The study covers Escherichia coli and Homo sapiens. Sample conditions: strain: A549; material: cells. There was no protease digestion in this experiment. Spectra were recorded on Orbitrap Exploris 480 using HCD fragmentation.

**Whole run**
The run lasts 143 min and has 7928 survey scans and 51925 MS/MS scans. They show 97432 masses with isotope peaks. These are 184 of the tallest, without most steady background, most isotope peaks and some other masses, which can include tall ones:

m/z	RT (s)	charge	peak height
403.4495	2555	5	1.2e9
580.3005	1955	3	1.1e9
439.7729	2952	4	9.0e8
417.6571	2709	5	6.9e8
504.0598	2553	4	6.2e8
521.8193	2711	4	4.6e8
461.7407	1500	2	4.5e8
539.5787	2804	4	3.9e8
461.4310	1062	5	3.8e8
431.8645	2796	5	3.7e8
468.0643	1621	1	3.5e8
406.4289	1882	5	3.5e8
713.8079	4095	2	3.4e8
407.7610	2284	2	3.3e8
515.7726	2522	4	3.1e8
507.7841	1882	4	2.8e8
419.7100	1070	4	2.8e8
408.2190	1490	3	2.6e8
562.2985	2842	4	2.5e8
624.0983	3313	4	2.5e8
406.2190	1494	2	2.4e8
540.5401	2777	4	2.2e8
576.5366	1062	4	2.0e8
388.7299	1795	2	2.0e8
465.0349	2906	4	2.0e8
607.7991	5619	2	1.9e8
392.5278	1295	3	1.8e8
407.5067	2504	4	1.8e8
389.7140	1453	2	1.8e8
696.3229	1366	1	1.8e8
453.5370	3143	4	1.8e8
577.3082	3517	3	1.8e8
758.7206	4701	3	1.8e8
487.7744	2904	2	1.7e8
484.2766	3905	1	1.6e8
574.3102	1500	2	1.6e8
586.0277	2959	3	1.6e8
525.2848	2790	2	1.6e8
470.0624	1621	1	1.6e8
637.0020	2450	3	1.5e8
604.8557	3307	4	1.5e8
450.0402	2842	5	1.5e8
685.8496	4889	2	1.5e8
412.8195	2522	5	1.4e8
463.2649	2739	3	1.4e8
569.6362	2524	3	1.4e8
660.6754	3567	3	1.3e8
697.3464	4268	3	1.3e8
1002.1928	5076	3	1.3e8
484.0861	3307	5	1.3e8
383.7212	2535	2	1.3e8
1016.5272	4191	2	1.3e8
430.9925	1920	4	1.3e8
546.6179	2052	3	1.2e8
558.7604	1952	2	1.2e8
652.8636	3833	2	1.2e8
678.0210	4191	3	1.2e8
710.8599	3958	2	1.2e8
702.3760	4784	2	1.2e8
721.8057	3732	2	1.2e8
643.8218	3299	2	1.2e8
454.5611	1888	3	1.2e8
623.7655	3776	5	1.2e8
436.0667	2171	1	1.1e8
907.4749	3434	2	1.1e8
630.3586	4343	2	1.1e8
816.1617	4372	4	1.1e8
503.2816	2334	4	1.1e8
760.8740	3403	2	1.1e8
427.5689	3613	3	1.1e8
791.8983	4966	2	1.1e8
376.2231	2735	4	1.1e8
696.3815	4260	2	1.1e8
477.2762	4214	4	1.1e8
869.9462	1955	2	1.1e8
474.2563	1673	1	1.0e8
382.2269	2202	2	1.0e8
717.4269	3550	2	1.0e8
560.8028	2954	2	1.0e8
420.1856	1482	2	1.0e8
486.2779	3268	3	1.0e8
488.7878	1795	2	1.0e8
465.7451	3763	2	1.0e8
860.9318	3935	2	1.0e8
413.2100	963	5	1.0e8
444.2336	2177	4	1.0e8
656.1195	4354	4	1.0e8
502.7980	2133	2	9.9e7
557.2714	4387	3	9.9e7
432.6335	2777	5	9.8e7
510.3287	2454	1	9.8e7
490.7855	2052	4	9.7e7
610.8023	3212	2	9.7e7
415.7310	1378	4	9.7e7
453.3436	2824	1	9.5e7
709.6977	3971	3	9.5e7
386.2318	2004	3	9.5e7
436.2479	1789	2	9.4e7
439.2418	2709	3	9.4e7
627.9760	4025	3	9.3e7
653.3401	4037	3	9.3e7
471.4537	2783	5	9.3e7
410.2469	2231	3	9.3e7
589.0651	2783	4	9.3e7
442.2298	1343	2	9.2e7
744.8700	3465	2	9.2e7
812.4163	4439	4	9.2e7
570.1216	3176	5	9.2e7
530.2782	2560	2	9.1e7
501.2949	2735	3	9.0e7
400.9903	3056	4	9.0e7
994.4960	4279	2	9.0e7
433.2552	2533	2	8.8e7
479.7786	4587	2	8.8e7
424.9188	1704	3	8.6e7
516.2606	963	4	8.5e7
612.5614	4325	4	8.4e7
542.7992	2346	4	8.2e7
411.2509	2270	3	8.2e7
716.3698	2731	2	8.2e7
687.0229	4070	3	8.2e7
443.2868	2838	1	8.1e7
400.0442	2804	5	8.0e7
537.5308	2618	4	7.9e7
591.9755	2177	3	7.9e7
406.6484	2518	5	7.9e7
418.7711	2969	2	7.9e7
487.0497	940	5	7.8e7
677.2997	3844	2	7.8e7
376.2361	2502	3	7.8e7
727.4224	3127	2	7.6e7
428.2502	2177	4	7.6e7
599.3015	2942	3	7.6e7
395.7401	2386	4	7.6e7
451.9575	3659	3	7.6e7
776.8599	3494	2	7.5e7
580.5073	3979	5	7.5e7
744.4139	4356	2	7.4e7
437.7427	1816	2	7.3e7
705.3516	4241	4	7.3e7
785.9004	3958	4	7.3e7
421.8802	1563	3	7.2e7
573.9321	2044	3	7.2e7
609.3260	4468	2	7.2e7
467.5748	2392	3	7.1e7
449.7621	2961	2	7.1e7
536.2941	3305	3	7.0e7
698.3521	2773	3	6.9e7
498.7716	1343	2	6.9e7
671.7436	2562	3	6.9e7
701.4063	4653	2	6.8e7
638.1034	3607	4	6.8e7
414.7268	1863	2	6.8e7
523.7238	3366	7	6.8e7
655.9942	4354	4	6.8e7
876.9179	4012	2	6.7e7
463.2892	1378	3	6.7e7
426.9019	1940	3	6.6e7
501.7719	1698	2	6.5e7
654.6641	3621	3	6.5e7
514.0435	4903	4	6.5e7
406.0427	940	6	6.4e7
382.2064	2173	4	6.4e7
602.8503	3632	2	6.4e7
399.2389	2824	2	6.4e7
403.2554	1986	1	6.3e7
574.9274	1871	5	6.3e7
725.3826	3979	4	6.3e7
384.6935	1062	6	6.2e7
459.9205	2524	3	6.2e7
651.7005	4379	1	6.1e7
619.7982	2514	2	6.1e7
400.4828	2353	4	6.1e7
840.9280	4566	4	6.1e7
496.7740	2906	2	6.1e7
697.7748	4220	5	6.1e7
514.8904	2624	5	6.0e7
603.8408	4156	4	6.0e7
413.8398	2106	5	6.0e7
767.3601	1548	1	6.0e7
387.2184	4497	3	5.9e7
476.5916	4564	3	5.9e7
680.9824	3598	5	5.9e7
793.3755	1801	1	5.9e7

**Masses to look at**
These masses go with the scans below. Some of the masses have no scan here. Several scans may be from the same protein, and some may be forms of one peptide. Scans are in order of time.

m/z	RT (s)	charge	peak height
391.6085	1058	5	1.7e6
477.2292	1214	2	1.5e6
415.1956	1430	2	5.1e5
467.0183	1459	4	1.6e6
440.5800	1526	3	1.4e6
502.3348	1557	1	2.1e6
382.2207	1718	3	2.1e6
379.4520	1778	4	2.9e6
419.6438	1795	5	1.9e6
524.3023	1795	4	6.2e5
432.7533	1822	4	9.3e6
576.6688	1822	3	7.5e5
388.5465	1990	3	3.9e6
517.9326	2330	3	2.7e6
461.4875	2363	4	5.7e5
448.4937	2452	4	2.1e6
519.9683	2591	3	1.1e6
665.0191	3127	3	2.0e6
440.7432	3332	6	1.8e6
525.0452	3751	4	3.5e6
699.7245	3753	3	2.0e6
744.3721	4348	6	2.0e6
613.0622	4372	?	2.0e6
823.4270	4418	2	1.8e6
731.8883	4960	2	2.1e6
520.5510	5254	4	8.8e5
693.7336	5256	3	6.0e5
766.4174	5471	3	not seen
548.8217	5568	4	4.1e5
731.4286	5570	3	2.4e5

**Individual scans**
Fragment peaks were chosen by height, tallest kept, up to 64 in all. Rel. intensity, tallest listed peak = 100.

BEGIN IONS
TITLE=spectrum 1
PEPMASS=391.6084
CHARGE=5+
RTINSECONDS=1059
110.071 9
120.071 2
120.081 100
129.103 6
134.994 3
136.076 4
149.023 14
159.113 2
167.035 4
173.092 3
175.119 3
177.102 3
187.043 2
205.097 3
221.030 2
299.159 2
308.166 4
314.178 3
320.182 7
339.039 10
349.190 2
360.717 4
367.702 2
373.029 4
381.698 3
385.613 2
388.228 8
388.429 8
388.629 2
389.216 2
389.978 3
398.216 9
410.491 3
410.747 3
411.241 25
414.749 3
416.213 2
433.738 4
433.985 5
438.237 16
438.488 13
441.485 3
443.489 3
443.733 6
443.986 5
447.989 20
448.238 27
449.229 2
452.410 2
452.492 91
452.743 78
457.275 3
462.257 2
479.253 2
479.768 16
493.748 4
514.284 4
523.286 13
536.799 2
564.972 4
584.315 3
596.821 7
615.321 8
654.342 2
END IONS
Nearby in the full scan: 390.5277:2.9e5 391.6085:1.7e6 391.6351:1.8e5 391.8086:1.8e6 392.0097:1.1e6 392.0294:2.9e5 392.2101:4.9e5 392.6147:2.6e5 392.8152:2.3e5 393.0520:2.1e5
Annotation: 175.119 y1, 360.717 y6^2+, 411.241 y7^2+, 479.768 y8^2+, 320.182 y8^3+, 523.286 y9^2+, 349.190 y9^3+, 596.821 y10^2+, 398.216 y10^3+, 479.253 y12^3+, 564.972 y14^3+, 205.097 b2, 381.698 b7^2+, 514.284 y9-18^2+, 177.102 a2, 110.071 imm. H, 120.081 imm. F
Leading candidate: FGGTRKDFSHTGRGKFR
Conf.: almost certain, 99%
Source protein: DNA replication licensing factor MCM4 (MCM4, P33991)

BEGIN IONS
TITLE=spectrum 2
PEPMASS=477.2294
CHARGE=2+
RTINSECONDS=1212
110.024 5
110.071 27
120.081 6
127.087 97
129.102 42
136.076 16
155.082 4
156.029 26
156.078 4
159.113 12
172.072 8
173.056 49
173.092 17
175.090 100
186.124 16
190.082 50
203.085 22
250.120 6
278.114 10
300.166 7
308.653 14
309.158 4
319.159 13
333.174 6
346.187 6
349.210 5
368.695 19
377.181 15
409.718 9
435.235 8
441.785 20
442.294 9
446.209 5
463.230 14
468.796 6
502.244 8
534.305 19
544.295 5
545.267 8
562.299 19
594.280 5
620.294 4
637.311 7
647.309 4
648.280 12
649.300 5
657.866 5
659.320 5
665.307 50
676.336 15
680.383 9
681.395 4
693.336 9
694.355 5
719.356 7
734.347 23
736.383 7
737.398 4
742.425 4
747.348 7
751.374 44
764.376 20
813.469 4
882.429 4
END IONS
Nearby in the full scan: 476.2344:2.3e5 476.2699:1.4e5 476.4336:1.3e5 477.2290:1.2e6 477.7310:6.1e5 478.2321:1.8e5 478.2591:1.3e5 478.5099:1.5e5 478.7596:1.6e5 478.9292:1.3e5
Annotation: no assignments
Leading candidate: no peptide assigned

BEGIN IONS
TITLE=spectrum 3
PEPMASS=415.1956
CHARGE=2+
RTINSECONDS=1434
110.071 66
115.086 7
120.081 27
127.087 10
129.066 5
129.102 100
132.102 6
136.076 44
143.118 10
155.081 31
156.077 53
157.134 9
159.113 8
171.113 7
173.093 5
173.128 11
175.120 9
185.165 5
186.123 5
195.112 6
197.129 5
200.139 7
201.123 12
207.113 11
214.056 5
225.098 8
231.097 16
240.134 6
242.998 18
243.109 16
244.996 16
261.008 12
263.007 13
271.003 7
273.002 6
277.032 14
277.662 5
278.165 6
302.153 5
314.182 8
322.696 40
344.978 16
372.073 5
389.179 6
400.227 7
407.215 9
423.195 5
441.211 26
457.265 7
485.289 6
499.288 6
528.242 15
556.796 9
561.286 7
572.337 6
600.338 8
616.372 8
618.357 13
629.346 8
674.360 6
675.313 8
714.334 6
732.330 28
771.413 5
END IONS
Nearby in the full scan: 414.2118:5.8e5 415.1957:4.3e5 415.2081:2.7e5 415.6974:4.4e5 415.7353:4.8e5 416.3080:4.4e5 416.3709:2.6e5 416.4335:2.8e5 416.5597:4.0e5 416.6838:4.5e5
Annotation: 156.077 y1, 243.109 y2, 441.211 y4, 528.242 y5, 675.313 y6, 732.330 y7, 155.081 b2, 302.153 b3, 389.179 b4, 225.098 y2-18, 423.195 y4-18, 127.087 a2, 110.071 imm. H, 120.081 imm. F
Leading candidate: PGFSPTSH
Conf.: highly likely, 95%
Source protein: General transcription factor 3C polypeptide 2 (GTF3C2, Q8WUA4)

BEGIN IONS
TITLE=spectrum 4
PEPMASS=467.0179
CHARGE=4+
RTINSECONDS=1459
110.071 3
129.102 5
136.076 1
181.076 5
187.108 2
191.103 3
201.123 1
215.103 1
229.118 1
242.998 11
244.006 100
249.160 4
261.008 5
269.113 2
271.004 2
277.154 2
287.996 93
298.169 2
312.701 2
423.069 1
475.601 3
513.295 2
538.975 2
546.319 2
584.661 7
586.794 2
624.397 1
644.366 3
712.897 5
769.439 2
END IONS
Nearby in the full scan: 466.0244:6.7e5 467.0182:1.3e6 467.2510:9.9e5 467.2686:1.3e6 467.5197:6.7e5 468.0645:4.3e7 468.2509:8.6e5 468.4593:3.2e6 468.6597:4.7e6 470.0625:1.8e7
Annotation: 624.397 y5, 312.701 y5^2+, 644.366 y10^2+, 712.897 y11^2+, 475.601 y11^3+, 769.439 y12^2+, 546.319 y13^3+, 584.661 y14^3+, 229.118 b2, 513.295 b8^2+, 201.123 a2, 110.071 imm. H, 136.076 imm. Y
Leading candidate: IDVIHYRKTDAKRLH
Conf.: highly likely, 90%
Source protein: DNA replication licensing factor MCM4 (MCM4, P33991)

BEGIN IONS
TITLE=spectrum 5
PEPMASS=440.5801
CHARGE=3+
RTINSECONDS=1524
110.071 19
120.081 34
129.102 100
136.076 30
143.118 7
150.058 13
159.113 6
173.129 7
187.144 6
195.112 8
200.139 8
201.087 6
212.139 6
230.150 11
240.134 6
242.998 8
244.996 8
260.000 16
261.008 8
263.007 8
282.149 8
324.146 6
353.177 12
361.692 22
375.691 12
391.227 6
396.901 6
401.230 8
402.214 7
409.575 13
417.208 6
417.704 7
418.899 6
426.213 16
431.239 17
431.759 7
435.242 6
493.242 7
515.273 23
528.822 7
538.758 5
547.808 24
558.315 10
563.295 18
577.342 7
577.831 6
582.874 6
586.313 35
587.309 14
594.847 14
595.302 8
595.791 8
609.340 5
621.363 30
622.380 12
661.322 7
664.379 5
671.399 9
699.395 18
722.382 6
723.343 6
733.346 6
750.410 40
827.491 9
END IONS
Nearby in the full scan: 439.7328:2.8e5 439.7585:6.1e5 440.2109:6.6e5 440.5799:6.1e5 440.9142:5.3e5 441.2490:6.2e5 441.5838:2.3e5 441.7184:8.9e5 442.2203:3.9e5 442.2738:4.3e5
Annotation: 150.058 y1, 493.242 y4, 401.230 b3, 515.273 b4, 586.313 b5, 699.395 b6, 827.491 b7, 528.822 b9^2+, 558.315 a5, 671.399 a6, 120.081 imm. F
Leading candidate: RPFNALKTKNM
Conf.: almost certain, 99%
Source protein: DNA replication licensing factor MCM4 (MCM4, P33991)

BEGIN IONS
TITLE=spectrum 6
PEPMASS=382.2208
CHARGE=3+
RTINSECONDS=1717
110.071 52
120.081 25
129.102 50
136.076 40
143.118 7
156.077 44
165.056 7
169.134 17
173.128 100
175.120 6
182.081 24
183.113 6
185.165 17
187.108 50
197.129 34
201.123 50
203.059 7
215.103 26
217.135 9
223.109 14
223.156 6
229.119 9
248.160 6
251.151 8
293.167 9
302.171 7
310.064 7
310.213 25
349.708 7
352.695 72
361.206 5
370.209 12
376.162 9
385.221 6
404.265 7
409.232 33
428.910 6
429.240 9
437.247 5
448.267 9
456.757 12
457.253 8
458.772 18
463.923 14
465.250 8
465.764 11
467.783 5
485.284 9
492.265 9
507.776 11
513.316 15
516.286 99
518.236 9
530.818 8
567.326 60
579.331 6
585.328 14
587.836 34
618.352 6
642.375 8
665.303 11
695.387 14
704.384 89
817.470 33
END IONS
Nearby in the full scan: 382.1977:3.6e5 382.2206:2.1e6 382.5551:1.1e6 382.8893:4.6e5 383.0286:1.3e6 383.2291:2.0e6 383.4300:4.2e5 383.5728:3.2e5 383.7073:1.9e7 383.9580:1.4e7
Annotation: 248.160 y2, 404.265 y3, 567.326 y4, 704.384 y5, 352.695 y5^2+, 817.470 y6, 458.772 y7^2+, 516.286 y8^2+, 229.119 b2, 507.776 y8-17^2+, 201.123 a2, 187.108 DV-28 internal, 215.103 DV internal, 223.156 IH-28 internal, 251.151 IH internal, 448.267 YRK internal, 585.328 HYRK internal, 110.071 imm. H, 136.076 imm. Y
Leading candidate: IDVIHYRKT
Conf.: almost certain, 99%
Source protein: DNA replication licensing factor MCM4 (MCM4, P33991)

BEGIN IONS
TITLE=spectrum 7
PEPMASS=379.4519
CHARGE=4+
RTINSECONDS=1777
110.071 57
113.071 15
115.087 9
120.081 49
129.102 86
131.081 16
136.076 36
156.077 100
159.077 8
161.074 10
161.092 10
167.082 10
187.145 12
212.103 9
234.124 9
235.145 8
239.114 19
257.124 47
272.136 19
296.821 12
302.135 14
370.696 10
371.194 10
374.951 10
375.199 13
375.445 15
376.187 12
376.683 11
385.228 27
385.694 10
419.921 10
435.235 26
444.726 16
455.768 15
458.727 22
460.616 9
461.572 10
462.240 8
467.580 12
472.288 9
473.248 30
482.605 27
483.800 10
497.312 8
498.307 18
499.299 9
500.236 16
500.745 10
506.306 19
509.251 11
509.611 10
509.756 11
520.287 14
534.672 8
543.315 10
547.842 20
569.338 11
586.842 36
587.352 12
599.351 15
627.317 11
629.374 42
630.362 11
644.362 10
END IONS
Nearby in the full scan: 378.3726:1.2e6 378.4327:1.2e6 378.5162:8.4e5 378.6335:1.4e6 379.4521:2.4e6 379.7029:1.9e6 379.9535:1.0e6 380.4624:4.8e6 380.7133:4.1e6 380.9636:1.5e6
Annotation: 156.077 y1, 257.124 y2, 498.307 y4, 599.351 y5, 435.235 y10^3+, 473.248 y11^3+, 212.103 b2, 458.727 b7^2+, 509.251 b8^2+, 239.114 y2-18, 376.187 b6-18^2+, 374.951 parent-18^4+, 375.199 parent-17^4+, 110.071 imm. H, 120.081 imm. F, 136.076 imm. Y, 509.756 b8^2+ isotope
Leading candidate: PNHRYTFTLKTH
Conf.: almost certain, 99%
Source protein: Vesicle-fusing ATPase (NSF, P46459)

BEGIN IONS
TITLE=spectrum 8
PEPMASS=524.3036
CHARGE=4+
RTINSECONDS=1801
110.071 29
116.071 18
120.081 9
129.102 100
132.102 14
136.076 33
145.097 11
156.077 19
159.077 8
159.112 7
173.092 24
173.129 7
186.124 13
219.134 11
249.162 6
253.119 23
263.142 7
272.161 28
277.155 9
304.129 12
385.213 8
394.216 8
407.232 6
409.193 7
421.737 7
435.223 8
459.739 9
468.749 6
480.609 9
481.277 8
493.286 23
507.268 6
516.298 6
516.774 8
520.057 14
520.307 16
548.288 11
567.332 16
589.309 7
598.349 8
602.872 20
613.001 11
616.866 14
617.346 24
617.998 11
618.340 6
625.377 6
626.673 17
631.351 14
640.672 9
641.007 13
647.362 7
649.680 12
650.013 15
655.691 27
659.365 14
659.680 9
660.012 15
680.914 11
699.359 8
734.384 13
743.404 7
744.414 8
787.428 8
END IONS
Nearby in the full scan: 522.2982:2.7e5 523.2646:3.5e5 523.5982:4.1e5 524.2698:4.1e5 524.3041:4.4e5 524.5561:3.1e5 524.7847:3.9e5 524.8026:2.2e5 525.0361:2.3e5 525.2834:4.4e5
Annotation: 156.077 y1, 548.288 y4, 647.362 y5, 734.384 y6, 481.277 y8^2+, 631.351 y11^2+, 567.332 b10^2+, 616.866 b11^2+, 680.914 b12^2+, 110.071 imm. H, 136.076 imm. Y
Leading candidate: PIRVNPRVSNVKSVYKTH
Conf.: highly likely, 90%
Source protein: DNA replication licensing factor MCM4 (MCM4, P33991)

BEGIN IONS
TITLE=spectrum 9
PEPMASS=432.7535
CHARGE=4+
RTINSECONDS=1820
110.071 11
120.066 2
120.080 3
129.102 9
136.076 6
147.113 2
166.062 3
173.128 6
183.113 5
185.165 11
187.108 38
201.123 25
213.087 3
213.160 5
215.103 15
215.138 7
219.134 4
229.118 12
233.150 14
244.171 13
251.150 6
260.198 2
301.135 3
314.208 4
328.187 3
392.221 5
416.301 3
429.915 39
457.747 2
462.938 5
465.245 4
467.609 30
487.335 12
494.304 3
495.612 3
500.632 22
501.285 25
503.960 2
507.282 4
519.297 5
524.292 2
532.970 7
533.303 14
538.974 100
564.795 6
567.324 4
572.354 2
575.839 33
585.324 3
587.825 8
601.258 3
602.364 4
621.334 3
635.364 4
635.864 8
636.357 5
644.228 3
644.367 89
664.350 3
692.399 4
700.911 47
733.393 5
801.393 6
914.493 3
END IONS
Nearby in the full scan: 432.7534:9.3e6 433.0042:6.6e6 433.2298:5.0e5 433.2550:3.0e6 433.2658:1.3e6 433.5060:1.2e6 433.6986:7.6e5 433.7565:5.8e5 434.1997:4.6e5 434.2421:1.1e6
Compared with scan 4, the neutral mass is about 137.06 Da lighter. The peaks in common include scan 4's b2. Moved by the same mass, divided by the ion's charge: that scan's y5 to 487.335 (y4 here), y5^2+ to 244.171 (y4^2+ here), y10^2+ to 575.839 (y9^2+ here), y11^2+ to 644.367 (y10^2+ here), y11^3+ to 429.915 (y10^3+ here).
Annotation: 416.301 y3, 487.335 y4, 244.171 y4^2+, 602.364 y5, 494.304 y8^2+, 575.839 y9^2+, 644.367 y10^2+, 429.915 y10^3+, 700.911 y11^2+, 467.609 y11^3+, 500.632 y12^3+, 538.974 y13^3+, 229.118 b2, 328.187 b3, 621.334 b10^2+, 532.970 b13^3+, 567.324 y9-17^2+, 635.364 y10-18^2+, 692.399 y11-17^2+, 201.123 a2, 185.165 VI-28 internal, 187.108 DV-28 internal, 213.160 VI internal, 215.103 DV internal, 251.150 IH internal, 465.245 DVIH internal, 585.324 HYRK internal, 110.071 imm. H, 136.076 imm. Y
Leading candidate: IDVIHYRKTDAKRL
Conf.: almost certain, 99%
Source protein: DNA replication licensing factor MCM4 (MCM4, P33991)

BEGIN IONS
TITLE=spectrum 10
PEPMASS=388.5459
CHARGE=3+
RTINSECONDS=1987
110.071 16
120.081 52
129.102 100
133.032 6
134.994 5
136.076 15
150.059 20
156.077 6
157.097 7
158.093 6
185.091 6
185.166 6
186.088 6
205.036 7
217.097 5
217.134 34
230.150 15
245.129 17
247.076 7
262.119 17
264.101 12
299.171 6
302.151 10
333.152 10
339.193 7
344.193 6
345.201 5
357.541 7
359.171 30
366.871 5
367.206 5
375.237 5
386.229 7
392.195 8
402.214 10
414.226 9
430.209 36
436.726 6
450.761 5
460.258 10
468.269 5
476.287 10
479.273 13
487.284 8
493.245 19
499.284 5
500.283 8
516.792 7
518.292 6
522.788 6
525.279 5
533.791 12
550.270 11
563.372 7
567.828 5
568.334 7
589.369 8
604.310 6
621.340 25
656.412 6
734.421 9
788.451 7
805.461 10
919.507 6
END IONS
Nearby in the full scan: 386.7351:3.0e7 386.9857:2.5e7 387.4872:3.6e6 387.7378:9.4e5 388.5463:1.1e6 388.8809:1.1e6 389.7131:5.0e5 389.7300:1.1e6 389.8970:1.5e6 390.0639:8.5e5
Relative to scan 5, the neutral mass is about 156.10 Da lighter. Shared peaks include scan 5's y1 and y4. Shifted by that mass: that scan's b3 to 245.129 (b2 here), b4 to 359.171 (b3 here), b5 to 430.209 (b4 here).
Annotation: 150.059 y1, 264.101 y2, 392.195 y3, 493.245 y4, 621.340 y5, 734.421 y6, 805.461 y7, 919.507 y8, 460.258 y8^2+, 533.791 y9^2+, 245.129 b2, 359.171 b3, 430.209 b4, 247.076 y2-17, 604.310 y5-17, 525.279 b5-18, 499.284 b9-17^2+, 217.134 a2, 402.214 a4, 158.093 NA-28 internal, 186.088 NA internal, 230.150 KT internal, 262.119 FN internal, 299.171 NAL internal, 344.193 TKN internal, 120.081 imm. F
Leading candidate: PFNALKTKNM
Conf.: almost certain, 99%
Source protein: DNA replication licensing factor MCM4 (MCM4, P33991)

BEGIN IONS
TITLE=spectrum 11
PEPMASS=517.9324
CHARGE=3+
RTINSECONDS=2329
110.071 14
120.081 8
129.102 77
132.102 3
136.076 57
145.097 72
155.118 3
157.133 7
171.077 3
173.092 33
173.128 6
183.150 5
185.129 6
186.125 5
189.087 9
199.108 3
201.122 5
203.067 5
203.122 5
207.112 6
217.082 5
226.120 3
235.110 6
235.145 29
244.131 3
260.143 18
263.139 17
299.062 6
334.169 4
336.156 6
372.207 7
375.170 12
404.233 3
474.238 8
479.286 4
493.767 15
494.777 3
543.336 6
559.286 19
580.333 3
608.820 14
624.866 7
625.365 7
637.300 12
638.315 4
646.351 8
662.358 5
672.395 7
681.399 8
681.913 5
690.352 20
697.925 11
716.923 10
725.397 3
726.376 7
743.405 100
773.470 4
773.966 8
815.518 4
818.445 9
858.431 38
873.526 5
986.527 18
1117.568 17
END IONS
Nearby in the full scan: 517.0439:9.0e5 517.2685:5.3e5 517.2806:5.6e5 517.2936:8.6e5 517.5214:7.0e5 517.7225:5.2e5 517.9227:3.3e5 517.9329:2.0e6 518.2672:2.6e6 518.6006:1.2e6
Annotation: 132.102 y1, 646.351 y5, 743.405 y6, 372.207 y6^2+, 858.431 y7, 986.527 y8, 493.767 y8^2+, 1117.568 y9, 559.286 y9^2+, 608.820 y10^2+, 690.352 y11^2+, 173.092 b2, 336.156 b3, 725.397 y6-18, 726.376 y6-17, 145.097 a2, 207.112 AY-28 internal, 235.110 AY internal, 235.145 YV-28 internal, 244.131 KD internal, 260.143 MK internal, 263.139 YV internal, 375.170 MKD internal, 474.238 VMKD internal, 136.076 imm. Y
Leading candidate: TAYVMKDPETRQL
Conf.: almost certain, 99%
Source protein: DNA replication licensing factor MCM4 (MCM4, P33991)

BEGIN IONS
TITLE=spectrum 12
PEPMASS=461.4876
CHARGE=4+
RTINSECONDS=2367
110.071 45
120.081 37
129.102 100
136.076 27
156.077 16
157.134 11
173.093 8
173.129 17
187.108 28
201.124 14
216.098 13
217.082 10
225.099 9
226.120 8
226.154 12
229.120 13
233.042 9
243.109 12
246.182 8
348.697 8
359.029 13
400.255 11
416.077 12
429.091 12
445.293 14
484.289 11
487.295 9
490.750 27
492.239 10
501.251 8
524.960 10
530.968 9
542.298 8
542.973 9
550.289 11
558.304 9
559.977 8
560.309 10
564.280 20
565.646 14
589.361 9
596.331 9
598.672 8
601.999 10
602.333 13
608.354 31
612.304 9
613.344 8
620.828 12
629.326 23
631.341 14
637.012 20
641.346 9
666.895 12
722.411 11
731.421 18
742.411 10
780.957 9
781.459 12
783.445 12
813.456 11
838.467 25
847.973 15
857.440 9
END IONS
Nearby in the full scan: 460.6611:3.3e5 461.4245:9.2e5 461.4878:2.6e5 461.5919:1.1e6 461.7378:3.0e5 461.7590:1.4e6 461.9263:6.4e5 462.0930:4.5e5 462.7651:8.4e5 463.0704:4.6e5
Annotation: 156.077 y1, 243.109 y2, 484.289 y4, 225.099 b2, 501.251 b9^2+, 492.239 b9-18^2+, 110.071 imm. H
Leading candidate: SHDIHTPVNMQVLKSH
Conf.: highly likely, 90%
Source protein: Zinc finger CCCH-type antiviral protein 1-like (ZC3HAV1L, Q96H79)

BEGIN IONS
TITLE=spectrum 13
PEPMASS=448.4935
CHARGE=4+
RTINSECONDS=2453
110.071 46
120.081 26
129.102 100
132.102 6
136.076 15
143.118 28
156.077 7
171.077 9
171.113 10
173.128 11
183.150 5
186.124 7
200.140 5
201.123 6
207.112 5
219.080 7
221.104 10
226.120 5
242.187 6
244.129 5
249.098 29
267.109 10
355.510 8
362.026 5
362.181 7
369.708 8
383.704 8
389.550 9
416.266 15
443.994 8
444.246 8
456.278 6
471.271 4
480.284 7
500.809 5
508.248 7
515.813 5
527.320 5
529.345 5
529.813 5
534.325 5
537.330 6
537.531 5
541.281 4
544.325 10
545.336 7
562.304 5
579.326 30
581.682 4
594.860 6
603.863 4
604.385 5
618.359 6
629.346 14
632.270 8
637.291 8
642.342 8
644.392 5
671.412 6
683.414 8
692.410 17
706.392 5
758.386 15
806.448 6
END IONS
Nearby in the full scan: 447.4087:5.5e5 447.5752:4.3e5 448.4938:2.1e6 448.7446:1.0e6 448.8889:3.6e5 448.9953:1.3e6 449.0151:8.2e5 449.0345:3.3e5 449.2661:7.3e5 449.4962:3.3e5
Annotation: 132.102 y1, 416.266 y3, 579.326 y4, 692.410 y5, 806.448 y6, 642.342 y10^2+, 706.392 y11^2+, 267.109 b2, 562.304 y4-17, 249.098 b2-18, 362.181 b3-18, 541.281 b9-18^2+, 443.994 parent-18^4+, 110.071 imm. H, 120.081 imm. F, 136.076 imm. Y, 444.246 parent-18^4+ isotope
Leading candidate: EHIKSFDKNLYRQL
Conf.: almost certain, 99%
Source protein: DNA replication licensing factor MCM4 (MCM4, P33991)

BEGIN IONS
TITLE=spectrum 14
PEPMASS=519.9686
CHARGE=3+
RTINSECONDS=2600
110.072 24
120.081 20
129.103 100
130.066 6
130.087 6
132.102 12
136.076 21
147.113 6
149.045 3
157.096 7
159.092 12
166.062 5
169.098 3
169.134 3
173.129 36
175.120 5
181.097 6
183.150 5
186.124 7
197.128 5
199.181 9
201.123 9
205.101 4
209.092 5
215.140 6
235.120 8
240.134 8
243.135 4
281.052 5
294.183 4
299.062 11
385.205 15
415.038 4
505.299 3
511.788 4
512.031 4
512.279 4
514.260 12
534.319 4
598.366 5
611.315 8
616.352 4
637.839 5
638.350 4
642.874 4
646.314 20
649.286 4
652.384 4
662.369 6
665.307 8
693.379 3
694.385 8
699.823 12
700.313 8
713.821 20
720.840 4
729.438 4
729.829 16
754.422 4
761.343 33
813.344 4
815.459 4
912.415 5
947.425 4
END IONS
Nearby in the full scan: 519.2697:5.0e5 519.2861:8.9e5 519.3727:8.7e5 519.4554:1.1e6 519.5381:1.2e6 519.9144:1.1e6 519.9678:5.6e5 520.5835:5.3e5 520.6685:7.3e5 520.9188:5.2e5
Annotation: no assignments
Leading candidate: unknown

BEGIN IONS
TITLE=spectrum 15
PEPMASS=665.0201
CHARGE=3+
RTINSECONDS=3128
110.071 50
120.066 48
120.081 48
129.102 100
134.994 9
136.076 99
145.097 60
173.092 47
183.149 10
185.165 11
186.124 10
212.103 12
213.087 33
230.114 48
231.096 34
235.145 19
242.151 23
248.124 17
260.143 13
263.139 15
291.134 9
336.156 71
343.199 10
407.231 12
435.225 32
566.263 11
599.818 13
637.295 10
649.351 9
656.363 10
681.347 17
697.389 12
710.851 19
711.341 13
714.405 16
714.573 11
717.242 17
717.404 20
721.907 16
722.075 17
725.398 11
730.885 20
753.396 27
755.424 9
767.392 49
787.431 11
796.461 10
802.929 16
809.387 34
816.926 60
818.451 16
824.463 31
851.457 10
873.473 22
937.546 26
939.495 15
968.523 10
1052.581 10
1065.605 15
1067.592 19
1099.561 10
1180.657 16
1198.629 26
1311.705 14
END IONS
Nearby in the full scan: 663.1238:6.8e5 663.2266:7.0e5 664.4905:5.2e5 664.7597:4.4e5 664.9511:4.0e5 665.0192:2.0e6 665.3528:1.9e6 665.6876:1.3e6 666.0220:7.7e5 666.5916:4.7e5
Annotation: 120.066 y1, 248.124 y2, 173.092 b2, 336.156 b3, 435.225 b4, 566.263 b5, 809.387 b7, 710.851 b12^2+, 767.392 b13^2+, 816.926 b14^2+, 873.473 b15^2+, 230.114 y2-18, 231.096 y2-17, 343.199 y3-18, 145.097 a2, 407.231 a4, 213.087 DP internal, 235.145 YV-28 internal, 242.151 QL internal, 260.143 MK internal, 263.139 YV internal, 725.398 PETRQL internal, 136.076 imm. Y
Leading candidate: TAYVMKDPETRQLVLQT
Conf.: almost certain, 99%
Source protein: DNA replication licensing factor MCM4 (MCM4, P33991)

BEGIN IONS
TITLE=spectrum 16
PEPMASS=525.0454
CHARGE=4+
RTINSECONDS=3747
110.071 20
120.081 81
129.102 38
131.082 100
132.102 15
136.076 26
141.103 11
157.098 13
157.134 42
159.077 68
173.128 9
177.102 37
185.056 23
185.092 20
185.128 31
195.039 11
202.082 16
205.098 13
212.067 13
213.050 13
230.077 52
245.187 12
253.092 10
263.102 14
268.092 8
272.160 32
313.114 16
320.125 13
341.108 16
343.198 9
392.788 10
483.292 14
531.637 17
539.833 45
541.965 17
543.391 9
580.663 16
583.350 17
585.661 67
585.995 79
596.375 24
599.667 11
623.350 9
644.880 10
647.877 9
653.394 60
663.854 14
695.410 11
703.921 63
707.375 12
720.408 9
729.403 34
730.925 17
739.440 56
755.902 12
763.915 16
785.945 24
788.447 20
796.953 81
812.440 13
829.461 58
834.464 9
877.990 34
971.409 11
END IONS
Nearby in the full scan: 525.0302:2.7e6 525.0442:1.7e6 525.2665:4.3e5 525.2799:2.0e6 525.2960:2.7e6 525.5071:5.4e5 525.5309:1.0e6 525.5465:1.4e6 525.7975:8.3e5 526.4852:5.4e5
Annotation: 132.102 y1, 245.187 y2, 543.391 y5, 392.788 y7^2+, 583.350 y10^2+, 647.877 y11^2+, 729.403 y12^2+, 785.945 y13^2+, 829.461 y14^2+, 877.990 y15^2+, 585.661 y15^3+, 159.077 b2, 272.160 b3, 343.198 b4, 131.082 a2, 110.071 imm. H, 136.076 imm. Y, 585.995 y15^3+ isotope
Leading candidate: SALAPSIYEHEDIKKGILL
Conf.: almost certain, 99%
Source protein: DNA replication licensing factor MCM4 (MCM4, P33991)

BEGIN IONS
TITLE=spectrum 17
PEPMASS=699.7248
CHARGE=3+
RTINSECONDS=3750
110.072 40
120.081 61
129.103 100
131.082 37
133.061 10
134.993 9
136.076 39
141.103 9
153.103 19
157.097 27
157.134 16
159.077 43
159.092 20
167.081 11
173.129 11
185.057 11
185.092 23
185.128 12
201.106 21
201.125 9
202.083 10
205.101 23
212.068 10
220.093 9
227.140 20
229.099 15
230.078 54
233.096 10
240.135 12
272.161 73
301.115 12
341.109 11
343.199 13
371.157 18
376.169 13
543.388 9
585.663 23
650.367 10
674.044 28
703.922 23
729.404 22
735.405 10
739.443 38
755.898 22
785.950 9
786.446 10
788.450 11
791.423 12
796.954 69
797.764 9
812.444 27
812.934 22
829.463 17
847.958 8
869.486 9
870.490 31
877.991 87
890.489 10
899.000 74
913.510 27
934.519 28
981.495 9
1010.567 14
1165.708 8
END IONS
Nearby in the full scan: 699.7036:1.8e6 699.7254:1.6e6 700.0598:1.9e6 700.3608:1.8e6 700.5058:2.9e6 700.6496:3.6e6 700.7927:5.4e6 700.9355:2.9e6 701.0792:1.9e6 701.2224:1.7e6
The same neutral mass as scan 16, at another charge and at about the same time. Shared peaks include scan 16's b2, b3, b4, y5, y12^2+, y13^2+, y14^2+ and y15^2+.
Annotation: 543.388 y5, 1165.708 y10, 729.404 y12^2+, 785.950 y13^2+, 829.463 y14^2+, 877.991 y15^2+, 913.510 y16^2+, 159.077 b2, 272.161 b3, 343.199 b4, 131.082 a2, 110.072 imm. H, 136.076 imm. Y, 786.446 y13^2+ isotope
Leading candidate: SALAPSIYEHEDIKKGILL
Conf.: highly likely, 90%
Source protein: DNA replication licensing factor MCM4 (MCM4, P33991)

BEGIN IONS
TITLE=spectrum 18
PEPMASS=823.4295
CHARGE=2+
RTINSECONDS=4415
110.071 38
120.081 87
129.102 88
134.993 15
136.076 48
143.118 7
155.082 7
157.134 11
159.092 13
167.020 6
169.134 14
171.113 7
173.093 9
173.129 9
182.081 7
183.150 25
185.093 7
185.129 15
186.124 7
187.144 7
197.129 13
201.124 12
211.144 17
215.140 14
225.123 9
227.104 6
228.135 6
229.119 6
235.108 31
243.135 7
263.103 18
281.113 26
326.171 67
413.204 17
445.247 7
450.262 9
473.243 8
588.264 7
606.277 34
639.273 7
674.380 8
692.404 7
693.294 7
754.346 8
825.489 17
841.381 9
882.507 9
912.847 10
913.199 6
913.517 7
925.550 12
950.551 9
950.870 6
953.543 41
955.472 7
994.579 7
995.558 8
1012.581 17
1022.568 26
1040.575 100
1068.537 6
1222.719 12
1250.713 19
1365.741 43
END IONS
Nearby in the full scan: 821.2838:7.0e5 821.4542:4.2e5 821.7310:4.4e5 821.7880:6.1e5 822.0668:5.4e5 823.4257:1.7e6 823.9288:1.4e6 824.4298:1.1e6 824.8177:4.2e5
Annotation: 281.113 y2, 606.277 y5, 185.129 b2, 825.489 b7, 882.507 b8, 953.543 b9, 1040.575 b10, 1250.713 b12, 1365.741 b13, 263.103 y2-18, 588.264 y5-18, 1022.568 b10-18, 157.134 a2, 925.550 a9, 1012.581 a10, 1222.719 a12, 183.150 PL-28 internal, 185.093 SP internal, 201.124 LD-28 internal, 211.144 PL internal, 229.119 LD internal, 326.171 PLD internal, 413.204 SPLD internal, 473.243 PLDF internal, 120.081 imm. F
Leading candidate: LALLREEGASPLDFD
Conf.: highly likely, 90%
Source protein: Vesicle-fusing ATPase (NSF, P46459)

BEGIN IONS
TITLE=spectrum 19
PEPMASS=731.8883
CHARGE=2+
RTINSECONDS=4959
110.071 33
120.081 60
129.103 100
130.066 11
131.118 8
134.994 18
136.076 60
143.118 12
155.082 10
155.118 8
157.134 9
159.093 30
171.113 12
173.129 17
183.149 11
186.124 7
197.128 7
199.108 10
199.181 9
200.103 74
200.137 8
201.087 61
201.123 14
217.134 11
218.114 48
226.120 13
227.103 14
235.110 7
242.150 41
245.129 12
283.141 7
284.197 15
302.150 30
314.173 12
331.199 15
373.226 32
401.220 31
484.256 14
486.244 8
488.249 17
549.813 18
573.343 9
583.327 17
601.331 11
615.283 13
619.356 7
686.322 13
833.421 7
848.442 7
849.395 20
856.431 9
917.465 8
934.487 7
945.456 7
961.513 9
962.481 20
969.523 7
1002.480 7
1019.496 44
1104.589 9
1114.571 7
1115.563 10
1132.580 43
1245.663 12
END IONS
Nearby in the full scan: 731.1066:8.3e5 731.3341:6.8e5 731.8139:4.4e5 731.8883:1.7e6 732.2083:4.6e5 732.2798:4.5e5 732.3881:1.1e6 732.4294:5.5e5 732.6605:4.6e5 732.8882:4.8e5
Annotation: 218.114 y2, 331.199 y3, 486.244 b4, 615.283 b5, 686.322 b6, 849.395 b7, 962.481 b8, 1019.496 b9, 1132.580 b10, 1245.663 b11, 200.103 y2-18, 201.087 y2-17, 314.173 y3-17, 283.141 b3-17, 945.456 b8-17, 1002.480 b9-17, 1114.571 b10-18, 1115.563 b10-17, 1104.589 a10, 284.197 LGL internal, 136.076 imm. Y, 159.093 imm. W
Leading candidate: GNKWEAYLGLLQA
Conf.: almost certain, 99%
Source protein: DNA-directed RNA polymerases I, II, and III subunit RPABC5 (POLR2L, P62875)

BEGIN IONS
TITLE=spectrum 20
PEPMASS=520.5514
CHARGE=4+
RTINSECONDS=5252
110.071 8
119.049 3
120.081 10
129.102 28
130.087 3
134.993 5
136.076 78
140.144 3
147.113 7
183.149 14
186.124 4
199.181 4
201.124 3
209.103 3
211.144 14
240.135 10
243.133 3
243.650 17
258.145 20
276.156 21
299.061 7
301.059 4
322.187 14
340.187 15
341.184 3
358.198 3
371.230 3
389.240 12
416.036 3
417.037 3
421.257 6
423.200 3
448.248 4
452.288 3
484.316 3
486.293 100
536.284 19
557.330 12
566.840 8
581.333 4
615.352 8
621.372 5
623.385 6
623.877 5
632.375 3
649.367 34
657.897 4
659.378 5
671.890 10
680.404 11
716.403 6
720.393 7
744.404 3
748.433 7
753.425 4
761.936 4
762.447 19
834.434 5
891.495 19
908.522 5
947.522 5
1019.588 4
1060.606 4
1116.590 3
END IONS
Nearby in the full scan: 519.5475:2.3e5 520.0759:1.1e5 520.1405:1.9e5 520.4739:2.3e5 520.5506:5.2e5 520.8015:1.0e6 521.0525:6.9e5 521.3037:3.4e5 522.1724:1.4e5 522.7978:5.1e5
Annotation: 147.113 y1, 276.156 y2, 389.240 y3, 486.293 y4, 243.650 y4^2+, 557.330 y5, 720.393 y6, 834.434 y7, 947.522 y8, 1060.606 y9, 659.378 y11^2+, 322.187 b3, 421.257 b4, 536.284 b5, 649.367 b6, 762.447 b7, 891.495 b8, 1019.588 b9, 566.840 b10^2+, 623.385 b11^2+, 680.404 b12^2+, 761.936 b13^2+, 129.102 y1-18, 130.087 y1-17, 258.145 y2-18, 371.230 y3-18, 671.890 b12-17^2+, 753.425 b13-17^2+, 621.372 a6, 183.149 PL-28 internal, 209.103 AH internal, 211.144 PL internal, 243.133 IE internal, 340.187 PLE internal, 423.200 AHVD internal, 484.316 LIEK internal, 110.071 imm. H, 136.076 imm. Y
Leading candidate: LAHVDLIEKLLNYAPLEK
Conf.: almost certain, 99%
Source protein: DNA-directed RNA polymerases I, II, and III subunit RPABC5 (POLR2L, P62875)

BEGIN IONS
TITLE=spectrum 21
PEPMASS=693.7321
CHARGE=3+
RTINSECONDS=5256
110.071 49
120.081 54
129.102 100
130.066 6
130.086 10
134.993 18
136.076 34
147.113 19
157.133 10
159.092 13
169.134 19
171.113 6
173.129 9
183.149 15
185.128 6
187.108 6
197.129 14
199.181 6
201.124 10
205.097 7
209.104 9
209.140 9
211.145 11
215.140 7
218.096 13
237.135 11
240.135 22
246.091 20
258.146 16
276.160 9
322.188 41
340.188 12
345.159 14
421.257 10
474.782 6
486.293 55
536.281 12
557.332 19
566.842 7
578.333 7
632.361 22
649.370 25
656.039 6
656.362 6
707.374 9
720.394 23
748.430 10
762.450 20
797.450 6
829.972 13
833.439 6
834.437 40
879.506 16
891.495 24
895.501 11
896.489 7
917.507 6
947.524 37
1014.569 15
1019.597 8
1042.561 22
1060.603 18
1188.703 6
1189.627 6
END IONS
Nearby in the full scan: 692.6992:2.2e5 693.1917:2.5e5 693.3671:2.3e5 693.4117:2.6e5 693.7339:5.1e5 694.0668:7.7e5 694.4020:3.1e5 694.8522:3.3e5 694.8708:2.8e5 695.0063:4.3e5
The same neutral mass as scan 20, at another charge and at about the same time. The peaks in common include scan 20's y1, y2, y4, y5, y6, y7, y8 and y9.
Annotation: 147.113 y1, 276.160 y2, 486.293 y4, 557.332 y5, 720.394 y6, 834.437 y7, 947.524 y8, 1060.603 y9, 1188.703 y10, 829.972 y14^2+, 879.506 y15^2+, 632.361 y16^3+, 656.039 y17^3+, 185.128 b2, 322.188 b3, 421.257 b4, 536.281 b5, 649.370 b6, 762.450 b7, 891.495 b8, 1019.597 b9, 566.842 b10^2+, 797.450 b14^2+, 129.102 y1-18, 130.086 y1-17, 258.146 y2-18, 130.066 y2-17^2+, 157.133 a2, 183.149 PL-28 internal, 209.104 AH internal, 209.140 HV-28 internal, 211.145 PL internal, 237.135 HV internal, 340.188 PLE internal, 110.071 imm. H, 136.076 imm. Y
Leading candidate: LAHVDLIEKLLNYAPLEK
Conf.: almost certain, 99%
Source protein: DNA-directed RNA polymerases I, II, and III subunit RPABC5 (POLR2L, P62875)

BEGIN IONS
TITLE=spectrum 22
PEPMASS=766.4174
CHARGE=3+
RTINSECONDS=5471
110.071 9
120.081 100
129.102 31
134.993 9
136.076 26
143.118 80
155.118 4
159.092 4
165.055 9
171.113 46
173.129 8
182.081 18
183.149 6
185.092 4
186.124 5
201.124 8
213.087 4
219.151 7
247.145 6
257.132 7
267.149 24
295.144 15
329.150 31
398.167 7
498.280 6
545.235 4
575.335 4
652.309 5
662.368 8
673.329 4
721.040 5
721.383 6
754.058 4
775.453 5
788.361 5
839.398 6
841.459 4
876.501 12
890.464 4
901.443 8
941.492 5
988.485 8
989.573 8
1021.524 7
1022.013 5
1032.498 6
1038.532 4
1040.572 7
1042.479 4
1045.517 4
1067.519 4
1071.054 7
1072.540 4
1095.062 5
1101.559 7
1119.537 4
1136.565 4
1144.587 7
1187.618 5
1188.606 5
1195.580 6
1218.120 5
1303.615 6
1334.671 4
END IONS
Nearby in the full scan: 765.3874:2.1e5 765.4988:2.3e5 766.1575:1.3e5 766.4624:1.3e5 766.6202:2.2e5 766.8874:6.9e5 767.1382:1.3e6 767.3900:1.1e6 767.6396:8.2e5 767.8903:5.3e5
Annotation: 575.335 y5, 662.368 y6, 775.453 y7, 876.501 y8, 989.573 y9, 1071.054 y19^2+, 498.280 b4, 839.398 b7, 1067.519 b9, 1195.580 b10, 890.464 b16^2+
Leading candidate: RNLNPEDIDQLITISGMVIR
Conf.: highly likely, 90%
Source protein: DNA replication licensing factor MCM4 (MCM4, P33991)

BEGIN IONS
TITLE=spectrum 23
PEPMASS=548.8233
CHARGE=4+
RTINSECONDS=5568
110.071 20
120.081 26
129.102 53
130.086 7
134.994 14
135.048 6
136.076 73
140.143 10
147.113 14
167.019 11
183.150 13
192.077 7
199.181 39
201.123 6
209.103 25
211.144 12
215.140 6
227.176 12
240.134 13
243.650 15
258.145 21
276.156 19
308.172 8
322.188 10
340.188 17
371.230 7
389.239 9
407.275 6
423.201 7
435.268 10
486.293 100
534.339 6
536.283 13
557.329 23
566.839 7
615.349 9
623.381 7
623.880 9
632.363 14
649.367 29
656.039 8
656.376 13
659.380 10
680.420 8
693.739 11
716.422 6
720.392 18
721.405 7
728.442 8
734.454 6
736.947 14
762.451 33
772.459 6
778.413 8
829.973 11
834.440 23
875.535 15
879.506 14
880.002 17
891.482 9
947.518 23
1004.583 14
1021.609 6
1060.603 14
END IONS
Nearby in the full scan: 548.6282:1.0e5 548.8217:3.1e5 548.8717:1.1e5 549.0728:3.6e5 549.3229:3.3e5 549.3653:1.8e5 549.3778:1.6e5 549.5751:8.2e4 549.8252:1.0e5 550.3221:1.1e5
Relative to scan 20, this peptide measures about 113.09 Da heavier. Recurring here: that scan's y4, y4^2+, y5, y6, y7, y8, y9 and y11^2+. Shifted by that mass: scan 20's b3 to 435.268 (b4 here), b4 to 534.339 (b5 here), b5 to 649.367 (b6 here), b6 to 762.451 (b7 here), b7 to 875.535 (b8 here).
Annotation: 147.113 y1, 276.156 y2, 389.239 y3, 486.293 y4, 243.650 y4^2+, 557.329 y5, 720.392 y6, 834.440 y7, 947.518 y8, 1060.603 y9, 659.380 y11^2+, 772.459 y13^2+, 829.973 y14^2+, 879.506 y15^2+, 632.363 y16^3+, 656.039 y17^3+, 693.739 y18^3+, 227.176 b2, 435.268 b4, 534.339 b5, 649.367 b6, 762.451 b7, 875.535 b8, 1004.583 b9, 566.839 b10^2+, 623.381 b11^2+, 736.947 b13^2+, 129.102 y1-18, 130.086 y1-17, 258.145 y2-18, 371.230 y3-18, 199.181 a2, 407.275 a4, 734.454 a7, 183.150 PL-28 internal, 209.103 AH internal, 211.144 PL internal, 308.172 AHV internal, 322.188 LAH internal, 340.188 PLE internal, 423.201 AHVD internal, 110.071 imm. H, 136.076 imm. Y, 623.880 b11^2+ isotope, 656.376 y17^3+ isotope, 880.002 y15^2+ isotope
Leading candidate: LLAHVDLIEKLLNYAPLEK
Conf.: almost certain, 99%
Source protein: DNA-directed RNA polymerases I, II, and III subunit RPABC5 (POLR2L, P62875)

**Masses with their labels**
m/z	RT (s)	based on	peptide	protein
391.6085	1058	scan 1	FGGTRKDFSHTGRGKFR	MCM4
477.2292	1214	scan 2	unassigned	-
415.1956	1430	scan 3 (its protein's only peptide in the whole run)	PGFSPTSH	GTF3C2 (rests on one peptide)
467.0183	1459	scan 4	IDVIHYRKTDAKRLH	MCM4
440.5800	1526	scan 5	RPFNALKTKNM	MCM4
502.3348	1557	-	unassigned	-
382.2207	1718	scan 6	IDVIHYRKT	MCM4
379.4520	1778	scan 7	PNHRYTFTLKTH	NSF
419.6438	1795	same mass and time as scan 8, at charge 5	PIRVNPRVSNVKSVYKTH	MCM4
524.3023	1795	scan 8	PIRVNPRVSNVKSVYKTH	MCM4
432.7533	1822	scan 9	IDVIHYRKTDAKRL	MCM4
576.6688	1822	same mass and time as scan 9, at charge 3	IDVIHYRKTDAKRL	MCM4
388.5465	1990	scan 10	PFNALKTKNM	MCM4
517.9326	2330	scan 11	TAYVMKDPETRQL	MCM4
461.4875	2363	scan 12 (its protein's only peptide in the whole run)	SHDIHTPVNMQVLKSH	ZC3HAV1L (rests on one peptide)
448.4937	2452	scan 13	EHIKSFDKNLYRQL	MCM4
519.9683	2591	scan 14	unassigned	-
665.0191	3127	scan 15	TAYVMKDPETRQLVLQT	MCM4
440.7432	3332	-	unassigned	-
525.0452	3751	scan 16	SALAPSIYEHEDIKKGILL	MCM4
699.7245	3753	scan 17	SALAPSIYEHEDIKKGILL	MCM4
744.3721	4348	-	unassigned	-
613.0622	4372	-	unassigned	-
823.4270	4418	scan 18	LALLREEGASPLDFD	NSF
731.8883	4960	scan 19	GNKWEAYLGLLQA	POLR2L
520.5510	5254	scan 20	LAHVDLIEKLLNYAPLEK	POLR2L
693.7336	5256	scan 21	LAHVDLIEKLLNYAPLEK	POLR2L
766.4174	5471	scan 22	RNLNPEDIDQLITISGMVIR	MCM4
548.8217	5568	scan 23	LLAHVDLIEKLLNYAPLEK	POLR2L
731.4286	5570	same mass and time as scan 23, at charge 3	LLAHVDLIEKLLNYAPLEK	POLR2L

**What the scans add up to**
- Scans 1, 4, 5, 6, 8, 9, 10, 11, 13, 15, 16, 17 and 22: 12 peptides of DNA replication licensing factor MCM4 (MCM4, P33991). These scans cover residues 213-226, 261-291, 398-430, 464-482, 485-501 and 544-560 of its 863 residues.
- Scans 7 and 18: 2 peptides of Vesicle-fusing ATPase (NSF, P46459). These scans cover residues 41-52 and 730-744 of its 744 residues.
- Scans 19, 20, 21 and 23: 3 peptides of DNA-directed RNA polymerases I, II, and III subunit RPABC5 (POLR2L, P62875). These scans cover residues 15-27 and 49-67 of its 67 residues.